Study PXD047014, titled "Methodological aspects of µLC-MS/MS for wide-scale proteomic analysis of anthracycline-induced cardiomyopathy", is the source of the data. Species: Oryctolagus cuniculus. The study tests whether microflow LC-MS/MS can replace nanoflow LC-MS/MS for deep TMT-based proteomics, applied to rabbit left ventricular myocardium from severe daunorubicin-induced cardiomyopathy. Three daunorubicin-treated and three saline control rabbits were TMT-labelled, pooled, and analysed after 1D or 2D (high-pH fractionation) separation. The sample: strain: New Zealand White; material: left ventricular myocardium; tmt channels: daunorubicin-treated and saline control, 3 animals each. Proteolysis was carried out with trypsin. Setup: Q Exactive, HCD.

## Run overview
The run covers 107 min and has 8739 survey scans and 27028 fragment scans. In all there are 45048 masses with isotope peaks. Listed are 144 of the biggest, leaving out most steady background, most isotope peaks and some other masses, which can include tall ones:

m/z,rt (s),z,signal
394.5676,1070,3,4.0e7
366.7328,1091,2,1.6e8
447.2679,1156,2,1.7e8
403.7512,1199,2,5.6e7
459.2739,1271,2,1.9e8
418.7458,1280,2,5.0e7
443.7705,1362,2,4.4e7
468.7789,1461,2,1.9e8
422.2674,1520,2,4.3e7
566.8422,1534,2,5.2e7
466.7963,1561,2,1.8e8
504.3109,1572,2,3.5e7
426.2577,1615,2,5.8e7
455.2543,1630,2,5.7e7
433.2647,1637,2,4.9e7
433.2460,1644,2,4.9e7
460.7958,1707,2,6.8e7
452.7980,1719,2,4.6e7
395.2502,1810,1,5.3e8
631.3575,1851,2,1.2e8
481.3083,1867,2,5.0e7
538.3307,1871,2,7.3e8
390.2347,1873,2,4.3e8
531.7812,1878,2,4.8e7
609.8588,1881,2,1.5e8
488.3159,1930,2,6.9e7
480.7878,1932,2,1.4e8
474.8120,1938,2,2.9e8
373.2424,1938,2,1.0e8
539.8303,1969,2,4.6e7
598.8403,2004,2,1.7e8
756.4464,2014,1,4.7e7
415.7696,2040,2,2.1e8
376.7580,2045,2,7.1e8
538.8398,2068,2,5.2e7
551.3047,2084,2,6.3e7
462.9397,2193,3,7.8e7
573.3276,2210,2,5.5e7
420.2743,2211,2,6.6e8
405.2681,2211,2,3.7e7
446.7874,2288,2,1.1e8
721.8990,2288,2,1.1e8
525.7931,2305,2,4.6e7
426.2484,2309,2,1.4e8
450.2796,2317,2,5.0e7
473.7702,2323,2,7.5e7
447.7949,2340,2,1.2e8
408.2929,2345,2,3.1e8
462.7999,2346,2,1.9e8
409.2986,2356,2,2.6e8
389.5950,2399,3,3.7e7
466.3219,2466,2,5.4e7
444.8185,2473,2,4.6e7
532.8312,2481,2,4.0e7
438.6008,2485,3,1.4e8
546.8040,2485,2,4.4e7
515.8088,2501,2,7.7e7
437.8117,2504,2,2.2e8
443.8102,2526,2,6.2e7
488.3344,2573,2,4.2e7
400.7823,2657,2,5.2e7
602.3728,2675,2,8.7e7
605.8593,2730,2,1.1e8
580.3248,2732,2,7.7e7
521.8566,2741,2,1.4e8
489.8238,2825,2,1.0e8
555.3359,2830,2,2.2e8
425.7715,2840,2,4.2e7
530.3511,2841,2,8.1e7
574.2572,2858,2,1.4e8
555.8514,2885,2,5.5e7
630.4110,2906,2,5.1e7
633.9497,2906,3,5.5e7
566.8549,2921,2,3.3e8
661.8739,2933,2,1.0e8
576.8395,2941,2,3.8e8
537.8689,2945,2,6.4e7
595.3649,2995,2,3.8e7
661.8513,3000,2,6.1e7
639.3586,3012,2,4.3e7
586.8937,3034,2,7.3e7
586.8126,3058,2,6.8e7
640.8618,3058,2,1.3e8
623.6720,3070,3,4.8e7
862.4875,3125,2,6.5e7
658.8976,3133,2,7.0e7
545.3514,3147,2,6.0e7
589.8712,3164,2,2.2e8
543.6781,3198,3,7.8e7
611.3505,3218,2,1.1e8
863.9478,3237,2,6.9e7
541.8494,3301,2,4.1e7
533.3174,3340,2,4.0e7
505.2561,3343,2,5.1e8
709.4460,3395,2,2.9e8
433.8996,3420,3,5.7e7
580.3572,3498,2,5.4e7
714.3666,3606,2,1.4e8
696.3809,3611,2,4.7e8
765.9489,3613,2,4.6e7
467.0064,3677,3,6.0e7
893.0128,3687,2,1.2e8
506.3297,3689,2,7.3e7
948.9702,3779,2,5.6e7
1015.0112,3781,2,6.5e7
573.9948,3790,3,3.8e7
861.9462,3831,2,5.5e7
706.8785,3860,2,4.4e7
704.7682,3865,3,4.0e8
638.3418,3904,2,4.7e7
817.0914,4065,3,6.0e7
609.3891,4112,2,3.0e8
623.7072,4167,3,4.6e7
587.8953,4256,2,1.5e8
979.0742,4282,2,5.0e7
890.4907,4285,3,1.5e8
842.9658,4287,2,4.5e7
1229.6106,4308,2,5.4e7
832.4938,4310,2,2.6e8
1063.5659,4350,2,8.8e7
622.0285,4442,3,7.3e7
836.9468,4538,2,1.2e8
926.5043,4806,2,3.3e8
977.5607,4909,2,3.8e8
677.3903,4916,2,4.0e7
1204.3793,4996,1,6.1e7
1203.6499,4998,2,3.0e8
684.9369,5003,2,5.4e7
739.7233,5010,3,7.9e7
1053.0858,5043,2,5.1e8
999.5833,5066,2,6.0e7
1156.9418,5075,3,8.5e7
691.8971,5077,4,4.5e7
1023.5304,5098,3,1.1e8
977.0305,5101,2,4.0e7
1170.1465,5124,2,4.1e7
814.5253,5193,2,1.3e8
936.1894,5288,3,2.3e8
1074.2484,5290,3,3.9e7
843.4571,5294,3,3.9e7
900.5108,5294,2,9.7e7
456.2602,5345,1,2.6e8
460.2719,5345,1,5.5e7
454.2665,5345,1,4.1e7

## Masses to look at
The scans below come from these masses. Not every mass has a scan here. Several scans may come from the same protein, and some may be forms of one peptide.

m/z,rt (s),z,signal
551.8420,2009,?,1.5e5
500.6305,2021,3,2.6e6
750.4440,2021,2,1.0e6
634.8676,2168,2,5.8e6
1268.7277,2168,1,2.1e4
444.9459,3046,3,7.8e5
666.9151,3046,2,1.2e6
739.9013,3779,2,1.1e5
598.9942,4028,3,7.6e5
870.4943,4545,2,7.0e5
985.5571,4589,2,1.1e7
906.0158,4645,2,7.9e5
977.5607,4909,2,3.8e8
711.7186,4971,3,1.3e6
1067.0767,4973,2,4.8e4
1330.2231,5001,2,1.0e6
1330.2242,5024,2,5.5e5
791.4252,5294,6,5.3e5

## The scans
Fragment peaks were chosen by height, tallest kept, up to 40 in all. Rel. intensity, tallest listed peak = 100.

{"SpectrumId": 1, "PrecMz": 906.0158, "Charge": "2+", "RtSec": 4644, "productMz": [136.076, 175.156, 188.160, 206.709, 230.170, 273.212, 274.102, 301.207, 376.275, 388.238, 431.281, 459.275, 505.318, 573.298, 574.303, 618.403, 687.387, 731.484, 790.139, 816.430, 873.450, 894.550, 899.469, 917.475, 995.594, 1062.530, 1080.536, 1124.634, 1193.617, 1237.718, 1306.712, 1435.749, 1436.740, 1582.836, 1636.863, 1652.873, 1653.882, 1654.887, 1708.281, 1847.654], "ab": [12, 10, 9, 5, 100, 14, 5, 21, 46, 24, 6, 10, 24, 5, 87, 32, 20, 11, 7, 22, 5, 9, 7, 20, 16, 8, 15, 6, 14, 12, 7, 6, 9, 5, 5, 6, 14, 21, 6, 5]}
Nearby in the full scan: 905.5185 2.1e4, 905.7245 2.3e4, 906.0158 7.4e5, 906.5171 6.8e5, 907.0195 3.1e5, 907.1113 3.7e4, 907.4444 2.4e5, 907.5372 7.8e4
Match: [TMT6plex]-ASADIETYLLEK[TMT6plex]
Conf.: almost certain
From: Myosin-7 (MYH7, G1TW48)
Identified fragments: {"136.076": "immonium Y", "230.170": "intact tag", "273.212": "a1", "274.102": "internal-SAD", "301.207": "b1", "376.275": "y1", "388.238": "b2", "431.281": "a3", "459.275": "b3", "505.318": "y2", "574.303": "b4", "618.403": "y3", "687.387": "b5", "731.484": "y4", "816.430": "b6", "894.550": "y5", "899.469": "b7-H2O", "917.475": "b7", "995.594": "y6", "1062.530": "b8-H2O", "1080.536": "b8", "1124.634": "y7", "1193.617": "b9", "1237.718": "y8", "1306.712": "b10", "1435.749": "b11", "1436.740": "b11 13C"}

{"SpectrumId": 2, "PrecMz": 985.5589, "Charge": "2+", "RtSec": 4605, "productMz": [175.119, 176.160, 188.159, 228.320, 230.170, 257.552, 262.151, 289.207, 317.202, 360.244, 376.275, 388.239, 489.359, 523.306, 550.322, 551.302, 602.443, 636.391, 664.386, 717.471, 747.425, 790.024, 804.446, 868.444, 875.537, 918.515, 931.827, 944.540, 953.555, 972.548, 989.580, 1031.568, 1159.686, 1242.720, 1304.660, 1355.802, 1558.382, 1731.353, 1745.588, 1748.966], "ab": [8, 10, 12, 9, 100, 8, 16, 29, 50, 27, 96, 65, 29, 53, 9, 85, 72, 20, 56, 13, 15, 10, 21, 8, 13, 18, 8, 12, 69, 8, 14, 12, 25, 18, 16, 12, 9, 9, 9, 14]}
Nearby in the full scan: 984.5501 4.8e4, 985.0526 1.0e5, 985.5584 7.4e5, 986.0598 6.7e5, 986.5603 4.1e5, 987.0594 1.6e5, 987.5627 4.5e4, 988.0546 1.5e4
Match: [TMT6plex]-SAYLM[Oxidation]GLNSADLLK[TMT6plex]
Conf.: almost certain
From: Myosin-7 (MYH7, G1TW48)
Identified fragments: {"230.170": "intact tag", "289.207": "a1", "317.202": "b1", "360.244": "a2", "376.275": "y1", "388.239": "b2", "489.359": "y2", "523.306": "a3", "551.302": "b3", "602.443": "y3", "636.391": "a4", "664.386": "b4", "717.471": "y4", "747.425": "b5-CH4SO", "804.446": "b6-CH4SO", "868.444": "b6", "875.537": "y6", "953.555": "precursor-CH4SO++", "972.548": "y7-NH3", "989.580": "y7", "1031.568": "b8-CH4SO", "1159.686": "y9", "1242.720": "y10-CH4SO", "1304.660": "b11-CH4SO", "1355.802": "y11-CH4SO"}

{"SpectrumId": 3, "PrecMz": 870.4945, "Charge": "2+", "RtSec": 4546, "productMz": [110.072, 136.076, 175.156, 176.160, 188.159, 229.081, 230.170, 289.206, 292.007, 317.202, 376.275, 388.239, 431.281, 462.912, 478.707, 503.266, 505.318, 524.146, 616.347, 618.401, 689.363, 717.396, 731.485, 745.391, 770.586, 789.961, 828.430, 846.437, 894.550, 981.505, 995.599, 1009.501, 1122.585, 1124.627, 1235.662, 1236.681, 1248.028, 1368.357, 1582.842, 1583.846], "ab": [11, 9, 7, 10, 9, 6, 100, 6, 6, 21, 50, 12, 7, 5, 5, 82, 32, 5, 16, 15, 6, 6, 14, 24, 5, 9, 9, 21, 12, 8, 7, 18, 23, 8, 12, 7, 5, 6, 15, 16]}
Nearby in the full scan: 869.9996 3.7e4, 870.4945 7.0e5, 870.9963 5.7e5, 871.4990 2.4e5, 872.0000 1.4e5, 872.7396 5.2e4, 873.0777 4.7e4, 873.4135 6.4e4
Against scan 1, the neutral mass is about 71.04 Da lighter. Shared peaks include scan 1's y1, y2, y3, y4, y5 and y6. Shifted by that mass: that scan's b2 to 317.202 (b1 here), b3 to 388.239 (b2 here), b4 to 503.266 (b3 here), b5 to 616.347 (b4 here), b6 to 745.391 (b5 here).
Match: [TMT6plex]-SADIETYLLEK[TMT6plex]
Conf.: almost certain
From: Myosin-7 (MYH7, G1TW48)
Identified fragments: {"136.076": "immonium Y", "230.170": "intact tag", "289.206": "a1", "317.202": "b1", "376.275": "y1", "388.239": "b2", "503.266": "b3", "505.318": "y2", "616.347": "b4", "618.401": "y3", "717.396": "a5", "731.485": "y4", "745.391": "b5", "828.430": "b6-H2O", "846.437": "b6", "894.550": "y5", "981.505": "a7", "995.599": "y6", "1009.501": "b7", "1122.585": "b8", "1235.662": "b9"}

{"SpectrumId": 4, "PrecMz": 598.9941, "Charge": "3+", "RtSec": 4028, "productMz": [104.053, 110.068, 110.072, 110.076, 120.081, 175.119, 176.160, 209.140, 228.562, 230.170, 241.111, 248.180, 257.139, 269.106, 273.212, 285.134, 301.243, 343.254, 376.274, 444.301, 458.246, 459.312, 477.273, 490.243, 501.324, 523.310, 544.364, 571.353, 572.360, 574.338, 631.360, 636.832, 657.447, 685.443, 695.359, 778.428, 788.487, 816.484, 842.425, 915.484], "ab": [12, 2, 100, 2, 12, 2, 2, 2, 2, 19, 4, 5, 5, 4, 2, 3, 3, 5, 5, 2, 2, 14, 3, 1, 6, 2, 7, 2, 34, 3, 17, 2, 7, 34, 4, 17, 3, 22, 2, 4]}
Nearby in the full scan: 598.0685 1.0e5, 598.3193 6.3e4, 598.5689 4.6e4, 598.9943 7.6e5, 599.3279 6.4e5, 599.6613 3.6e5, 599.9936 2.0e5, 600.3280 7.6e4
Match: [TMT6plex]-LTGAIMHFGN[Deamidated]M[Oxidation]K[TMT6plex]
Conf.: highly likely
From: Myosin-7 (MYH7, G1TW48)
Identified fragments: {"104.053": "immonium M", "110.072": "immonium H", "120.081": "immonium F", "230.170": "intact tag", "241.111": "internal-MH-CO", "257.139": "internal-HF-CO", "269.106": "internal-MH", "285.134": "internal-HF", "343.254": "b1", "376.274": "y1", "444.301": "b2", "458.246": "y6-CH4SO++", "459.312": "y2-CH4SO", "477.273": "b7++", "490.243": "y6++", "501.324": "b3", "523.310": "y2", "544.364": "a4", "572.360": "b4", "574.338": "y3-CH4SO", "631.360": "y4-CH4SO", "636.832": "b10++", "657.447": "a5", "685.443": "b5", "695.359": "y4", "778.428": "y5-CH4SO", "788.487": "a6", "816.484": "b6", "842.425": "y5", "915.484": "y6-CH4SO"}

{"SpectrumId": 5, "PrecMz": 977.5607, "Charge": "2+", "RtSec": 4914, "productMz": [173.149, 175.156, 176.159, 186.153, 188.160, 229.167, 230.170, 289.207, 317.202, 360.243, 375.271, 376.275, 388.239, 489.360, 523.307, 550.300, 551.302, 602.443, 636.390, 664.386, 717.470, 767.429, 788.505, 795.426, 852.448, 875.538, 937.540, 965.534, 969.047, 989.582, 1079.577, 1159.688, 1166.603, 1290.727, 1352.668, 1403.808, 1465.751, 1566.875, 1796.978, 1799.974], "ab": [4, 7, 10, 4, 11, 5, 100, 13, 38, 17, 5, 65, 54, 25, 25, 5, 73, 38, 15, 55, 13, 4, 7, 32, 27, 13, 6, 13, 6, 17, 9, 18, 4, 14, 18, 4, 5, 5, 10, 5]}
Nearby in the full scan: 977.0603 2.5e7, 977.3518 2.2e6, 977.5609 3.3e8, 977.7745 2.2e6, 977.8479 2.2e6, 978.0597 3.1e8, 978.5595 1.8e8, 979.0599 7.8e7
Relative to scan 2, this peptide measures about 16.00 Da lighter. The peaks in common include scan 2's b4, y1, y2, y3, y4, y6, y7 and y9. Moved by the same mass: that scan's b6 to 852.448.
Match: [TMT6plex]-SAYLMGLNSADLLK[TMT6plex]
Conf.: almost certain
From: Myosin-7 (MYH7, G1TW48)
Identified fragments: {"230.170": "intact tag", "289.207": "a1", "317.202": "b1", "360.243": "a2", "376.275": "y1", "388.239": "b2", "489.360": "y2", "523.307": "a3", "551.302": "b3", "602.443": "y3", "636.390": "a4", "664.386": "b4", "717.470": "y4", "767.429": "a5", "788.505": "y5", "795.426": "b5", "852.448": "b6", "875.538": "y6", "937.540": "a7", "965.534": "b7", "969.047": "precursor-NH3++", "989.582": "y7", "1079.577": "b8", "1159.688": "y9", "1166.603": "b9", "1290.727": "y10", "1352.668": "b11", "1403.808": "y11", "1465.751": "b12", "1566.875": "y12"}

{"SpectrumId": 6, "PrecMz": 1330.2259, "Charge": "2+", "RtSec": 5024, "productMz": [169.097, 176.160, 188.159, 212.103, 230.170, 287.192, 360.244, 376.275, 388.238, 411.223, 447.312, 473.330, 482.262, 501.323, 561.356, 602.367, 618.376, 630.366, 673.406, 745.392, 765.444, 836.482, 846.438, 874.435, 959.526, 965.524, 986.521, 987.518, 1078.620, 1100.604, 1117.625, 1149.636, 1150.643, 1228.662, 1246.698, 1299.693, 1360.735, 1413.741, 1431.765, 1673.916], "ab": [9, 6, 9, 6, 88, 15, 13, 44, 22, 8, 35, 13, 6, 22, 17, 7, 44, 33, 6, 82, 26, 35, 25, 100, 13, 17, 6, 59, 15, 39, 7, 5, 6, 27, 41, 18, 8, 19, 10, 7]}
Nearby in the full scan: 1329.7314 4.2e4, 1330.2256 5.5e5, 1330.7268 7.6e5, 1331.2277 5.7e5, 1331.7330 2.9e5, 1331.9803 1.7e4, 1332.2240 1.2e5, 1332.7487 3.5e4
Match: [TMT6plex]-GTLEDQ[Deamidated]IIQANPALEAFGNAK[TMT6plex]
Conf.: almost certain
From: Myosin-7 (MYH7, G1TW48)
Identified fragments: {"169.097": "internal-PA", "212.103": "internal-NP", "230.170": "intact tag", "287.192": "b1", "360.244": "a2", "376.275": "y1", "388.238": "b2", "411.223": "internal-PALE", "447.312": "y2", "473.330": "a3", "482.262": "internal-PALEA", "501.323": "b3", "561.356": "y3", "602.367": "a4", "618.376": "y4", "630.366": "b4", "745.392": "b5", "765.444": "y5", "836.482": "y6", "846.438": "a6", "874.435": "b6", "959.526": "a7", "965.524": "y7", "987.518": "b7", "1100.604": "b8", "1149.636": "y9", "1150.643": "y9 13C", "1228.662": "b9", "1246.698": "y10", "1299.693": "b10", "1360.735": "y11", "1413.741": "b11", "1431.765": "y12"}

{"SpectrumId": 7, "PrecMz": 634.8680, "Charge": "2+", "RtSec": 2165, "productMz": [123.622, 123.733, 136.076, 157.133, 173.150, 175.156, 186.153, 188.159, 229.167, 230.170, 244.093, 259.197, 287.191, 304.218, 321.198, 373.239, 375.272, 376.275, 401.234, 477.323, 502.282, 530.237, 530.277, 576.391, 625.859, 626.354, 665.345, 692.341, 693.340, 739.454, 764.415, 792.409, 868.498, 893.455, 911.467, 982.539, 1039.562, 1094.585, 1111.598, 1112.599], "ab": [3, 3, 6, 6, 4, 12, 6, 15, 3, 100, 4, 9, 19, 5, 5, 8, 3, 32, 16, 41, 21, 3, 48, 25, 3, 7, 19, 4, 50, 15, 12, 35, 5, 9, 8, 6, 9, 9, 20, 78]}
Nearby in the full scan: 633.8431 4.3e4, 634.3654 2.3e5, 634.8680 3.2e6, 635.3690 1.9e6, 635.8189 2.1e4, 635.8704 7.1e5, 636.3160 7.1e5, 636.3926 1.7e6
Match: [TMT6plex]-GNEYVTK[TMT6plex]
Conf.: almost certain
From: Myosin-7 (MYH7, G1TW48)
Identified fragments: {"136.076": "immonium Y", "230.170": "intact tag", "244.093": "internal-NE", "259.197": "a1", "287.191": "b1", "373.239": "a2", "376.275": "y1", "401.234": "b2", "477.323": "y2", "502.282": "a3", "530.277": "b3", "576.391": "y3", "625.859": "precursor-H2O++", "626.354": "precursor-NH3++", "665.345": "a4", "693.340": "b4", "739.454": "y4", "764.415": "a5", "792.409": "b5", "868.498": "y5", "893.455": "b6", "982.539": "y6"}

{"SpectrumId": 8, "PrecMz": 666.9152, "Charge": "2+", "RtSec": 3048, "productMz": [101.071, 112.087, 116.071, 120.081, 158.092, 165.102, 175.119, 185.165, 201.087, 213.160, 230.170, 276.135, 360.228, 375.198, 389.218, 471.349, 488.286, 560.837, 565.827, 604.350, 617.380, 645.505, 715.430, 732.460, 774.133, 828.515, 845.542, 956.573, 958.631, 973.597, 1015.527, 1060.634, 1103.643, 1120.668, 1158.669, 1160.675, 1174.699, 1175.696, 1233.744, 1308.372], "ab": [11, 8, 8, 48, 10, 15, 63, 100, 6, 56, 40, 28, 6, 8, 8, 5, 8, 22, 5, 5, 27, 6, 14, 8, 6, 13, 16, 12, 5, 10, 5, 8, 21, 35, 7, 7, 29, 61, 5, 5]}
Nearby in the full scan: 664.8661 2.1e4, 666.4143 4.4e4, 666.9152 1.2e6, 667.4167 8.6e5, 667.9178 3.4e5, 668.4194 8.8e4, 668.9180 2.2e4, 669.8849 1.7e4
Match: VIFQLK[TMT6plex]AER
Conf.: almost certain
From: Myosin-7 (MYH7, G1TW48)
Identified fragments: {"101.071": "immonium Q", "112.087": "immonium R-NH3", "120.081": "immonium F", "158.092": "y1-NH3", "175.119": "y1", "185.165": "a2", "201.087": "internal-AE", "213.160": "b2", "230.170": "intact tag", "276.135": "internal-FQ", "360.228": "b3", "375.198": "y3", "389.218": "internal-IFQ", "471.349": "internal-LK[TMT6plex]", "488.286": "b4", "560.837": "y7++", "617.380": "y8++", "715.430": "y4-NH3", "732.460": "y4", "828.515": "y5-NH3", "845.542": "y5", "956.573": "y6-NH3", "958.631": "b6", "973.597": "y6", "1103.643": "y7-NH3", "1120.668": "y7", "1233.744": "y8"}

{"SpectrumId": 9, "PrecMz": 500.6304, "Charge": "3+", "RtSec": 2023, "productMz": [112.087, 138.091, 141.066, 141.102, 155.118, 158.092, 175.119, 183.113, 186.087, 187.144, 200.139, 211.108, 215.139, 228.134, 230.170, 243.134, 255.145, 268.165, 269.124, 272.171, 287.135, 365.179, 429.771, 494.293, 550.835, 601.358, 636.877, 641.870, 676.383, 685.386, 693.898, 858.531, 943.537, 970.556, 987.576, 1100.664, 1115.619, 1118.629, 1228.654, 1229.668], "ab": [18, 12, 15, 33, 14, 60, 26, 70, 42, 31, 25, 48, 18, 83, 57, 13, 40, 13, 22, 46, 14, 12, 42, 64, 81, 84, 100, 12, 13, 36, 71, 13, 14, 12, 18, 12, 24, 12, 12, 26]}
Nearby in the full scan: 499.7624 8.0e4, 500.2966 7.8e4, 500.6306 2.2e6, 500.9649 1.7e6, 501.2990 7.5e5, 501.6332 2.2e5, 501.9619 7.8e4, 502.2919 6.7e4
Match: INATLETK[TMT6plex]QPR
Conf.: almost certain
From: Myosin-7 (MYH7, G1TW48)
Identified fragments: {"112.087": "immonium R-NH3", "158.092": "y1-NH3", "175.119": "y1", "186.087": "internal-NA", "187.144": "internal-TL-CO", "200.139": "a2", "211.108": "b2-NH3", "215.139": "internal-TL", "228.134": "b2", "230.170": "intact tag", "243.134": "internal-LE", "255.145": "y2-NH3", "269.124": "internal-NAT-H2O", "272.171": "y2", "287.135": "internal-NAT", "429.771": "y5++", "494.293": "y6++", "550.835": "b8++", "601.358": "y8++", "636.877": "y9++", "685.386": "y10-NH3++", "693.898": "y10++", "858.531": "y5", "970.556": "y6-NH3", "987.576": "y6"}

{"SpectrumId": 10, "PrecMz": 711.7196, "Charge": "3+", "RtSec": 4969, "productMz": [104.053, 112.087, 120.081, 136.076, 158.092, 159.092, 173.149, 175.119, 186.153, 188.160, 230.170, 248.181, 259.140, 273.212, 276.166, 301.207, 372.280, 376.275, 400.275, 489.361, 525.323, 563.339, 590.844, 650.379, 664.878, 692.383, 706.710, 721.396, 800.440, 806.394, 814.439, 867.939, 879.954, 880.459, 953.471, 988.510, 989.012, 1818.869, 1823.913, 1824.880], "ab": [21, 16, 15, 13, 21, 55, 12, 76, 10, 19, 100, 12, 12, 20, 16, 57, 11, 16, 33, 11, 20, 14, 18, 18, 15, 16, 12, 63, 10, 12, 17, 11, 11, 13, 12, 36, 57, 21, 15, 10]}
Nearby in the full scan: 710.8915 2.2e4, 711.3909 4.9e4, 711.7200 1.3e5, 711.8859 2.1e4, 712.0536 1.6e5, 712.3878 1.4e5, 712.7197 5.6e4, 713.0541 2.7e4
Match: [TMT6plex]-AVYEK[TMT6plex]MFNWMVTR
Conf.: almost certain
From: Myosin-7 (MYH7, G1TW48)
Identified fragments: {"104.053": "immonium M", "112.087": "immonium R-NH3", "120.081": "immonium F", "136.076": "immonium Y", "158.092": "y1-NH3", "159.092": "immonium W", "175.119": "y1", "230.170": "intact tag", "259.140": "y2-NH3", "273.212": "a1", "276.166": "y2", "301.207": "b1", "372.280": "a2", "400.275": "b2", "525.323": "b5++", "563.339": "b3", "590.844": "b6++", "692.383": "b4", "721.396": "b8++", "806.394": "y6", "814.439": "b9++", "879.954": "b10++", "880.459": "b10++ 13C", "953.471": "y7"}

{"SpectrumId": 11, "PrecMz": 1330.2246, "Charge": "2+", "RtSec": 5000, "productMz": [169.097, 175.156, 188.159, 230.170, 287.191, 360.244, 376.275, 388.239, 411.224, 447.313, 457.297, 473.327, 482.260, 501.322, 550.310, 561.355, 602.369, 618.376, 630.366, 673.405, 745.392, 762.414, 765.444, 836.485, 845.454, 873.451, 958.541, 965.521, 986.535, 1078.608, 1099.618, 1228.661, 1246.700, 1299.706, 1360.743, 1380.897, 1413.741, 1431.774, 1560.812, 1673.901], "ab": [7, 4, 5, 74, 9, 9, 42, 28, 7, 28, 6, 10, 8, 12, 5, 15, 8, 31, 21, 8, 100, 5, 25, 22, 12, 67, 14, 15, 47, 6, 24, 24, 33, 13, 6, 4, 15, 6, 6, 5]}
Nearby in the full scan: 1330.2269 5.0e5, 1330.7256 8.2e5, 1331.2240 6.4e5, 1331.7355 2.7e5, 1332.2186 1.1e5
Same precursor as scan 6 and at about the same time. A modification may sit on another residue here, which would move the fragments between the two sites. Shared peaks include that scan's y3, y4, y5, y6, y7, y10, y11 and y12.
Match: [TMT6plex]-GTLEDQIIQ[Deamidated]ANPALEAFGNAK[TMT6plex]
Conf.: almost certain
From: Myosin-7 (MYH7, G1TW48)
Identified fragments: {"169.097": "internal-PA", "230.170": "intact tag", "287.191": "b1", "360.244": "a2", "376.275": "y1", "388.239": "b2", "411.224": "internal-PALE", "447.313": "y2", "473.327": "a3", "482.260": "internal-PALEA", "501.322": "b3", "561.355": "y3", "602.369": "a4", "618.376": "y4", "630.366": "b4", "745.392": "b5", "765.444": "y5", "836.485": "y6", "845.454": "a6", "873.451": "b6", "958.541": "a7", "965.521": "y7", "986.535": "b7", "1078.608": "y8", "1099.618": "b8", "1228.661": "b9", "1246.700": "y10", "1299.706": "b10", "1360.743": "y11", "1413.741": "b11", "1431.774": "y12", "1560.812": "y13", "1673.901": "y14"}

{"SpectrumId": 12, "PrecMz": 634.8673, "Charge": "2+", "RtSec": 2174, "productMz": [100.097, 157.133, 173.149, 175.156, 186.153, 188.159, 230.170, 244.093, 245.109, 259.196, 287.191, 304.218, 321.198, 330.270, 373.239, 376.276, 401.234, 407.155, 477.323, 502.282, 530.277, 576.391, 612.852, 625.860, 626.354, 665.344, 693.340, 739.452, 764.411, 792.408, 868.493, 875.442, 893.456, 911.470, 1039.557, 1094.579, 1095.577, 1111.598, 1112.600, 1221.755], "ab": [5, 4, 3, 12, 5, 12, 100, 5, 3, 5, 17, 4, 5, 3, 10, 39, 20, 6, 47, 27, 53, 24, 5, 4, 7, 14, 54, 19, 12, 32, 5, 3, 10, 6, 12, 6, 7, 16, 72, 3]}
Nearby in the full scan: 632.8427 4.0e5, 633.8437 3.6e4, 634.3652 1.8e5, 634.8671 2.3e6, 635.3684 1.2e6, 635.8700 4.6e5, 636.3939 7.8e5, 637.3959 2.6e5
Same precursor as scan 7 and at about the same time. Recurring here: scan 7's b4, b5, b6, y1, y2, y3, y4 and y5.
Match: [TMT6plex]-GNEYVTK[TMT6plex]
Conf.: almost certain
From: Myosin-7 (MYH7, G1TW48)
Identified fragments: {"230.170": "intact tag", "244.093": "internal-NE", "259.196": "a1", "287.191": "b1", "373.239": "a2", "376.276": "y1", "401.234": "b2", "407.155": "internal-NEY", "477.323": "y2", "502.282": "a3", "530.277": "b3", "576.391": "y3", "625.860": "precursor-H2O++", "626.354": "precursor-NH3++", "665.344": "a4", "693.340": "b4", "739.452": "y4", "764.411": "a5", "792.408": "b5", "868.493": "y5", "875.442": "b6-H2O", "893.456": "b6"}

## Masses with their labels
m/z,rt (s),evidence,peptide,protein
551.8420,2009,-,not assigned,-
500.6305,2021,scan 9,INATLETK[TMT6plex]QPR,MYH7
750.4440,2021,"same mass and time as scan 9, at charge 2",INATLETK[TMT6plex]QPR,MYH7
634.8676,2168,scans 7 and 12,[TMT6plex]-GNEYVTK[TMT6plex],MYH7
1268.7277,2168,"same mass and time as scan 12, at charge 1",[TMT6plex]-GNEYVTK[TMT6plex],MYH7
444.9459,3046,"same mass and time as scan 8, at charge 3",VIFQLK[TMT6plex]AER,MYH7
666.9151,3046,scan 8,VIFQLK[TMT6plex]AER,MYH7
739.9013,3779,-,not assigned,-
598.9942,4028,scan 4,[TMT6plex]-LTGAIMHFGN[Deamidated]M[Oxidation]K[TMT6plex],MYH7
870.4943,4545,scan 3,[TMT6plex]-SADIETYLLEK[TMT6plex],MYH7
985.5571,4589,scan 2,[TMT6plex]-SAYLM[Oxidation]GLNSADLLK[TMT6plex],MYH7
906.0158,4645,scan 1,[TMT6plex]-ASADIETYLLEK[TMT6plex],MYH7
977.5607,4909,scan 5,[TMT6plex]-SAYLMGLNSADLLK[TMT6plex],MYH7
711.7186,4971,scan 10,[TMT6plex]-AVYEK[TMT6plex]MFNWMVTR,MYH7
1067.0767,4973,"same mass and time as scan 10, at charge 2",[TMT6plex]-AVYEK[TMT6plex]MFNWMVTR,MYH7
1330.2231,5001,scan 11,[TMT6plex]-GTLEDQIIQ[Deamidated]ANPALEAFGNAK[TMT6plex],MYH7
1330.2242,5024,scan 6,[TMT6plex]-GTLEDQ[Deamidated]IIQANPALEAFGNAK[TMT6plex],MYH7
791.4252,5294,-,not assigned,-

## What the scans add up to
- Scans 1, 2, 3, 4, 5, 6, 7, 8, 9, 10, 11 and 12: 9 peptides of Myosin-7 (MYH7, G1TW48). These scans cover residues 214-234, 259-270, 273-281, 352-363, 384-397, 407-413 and 430-453 of its 1935 residues.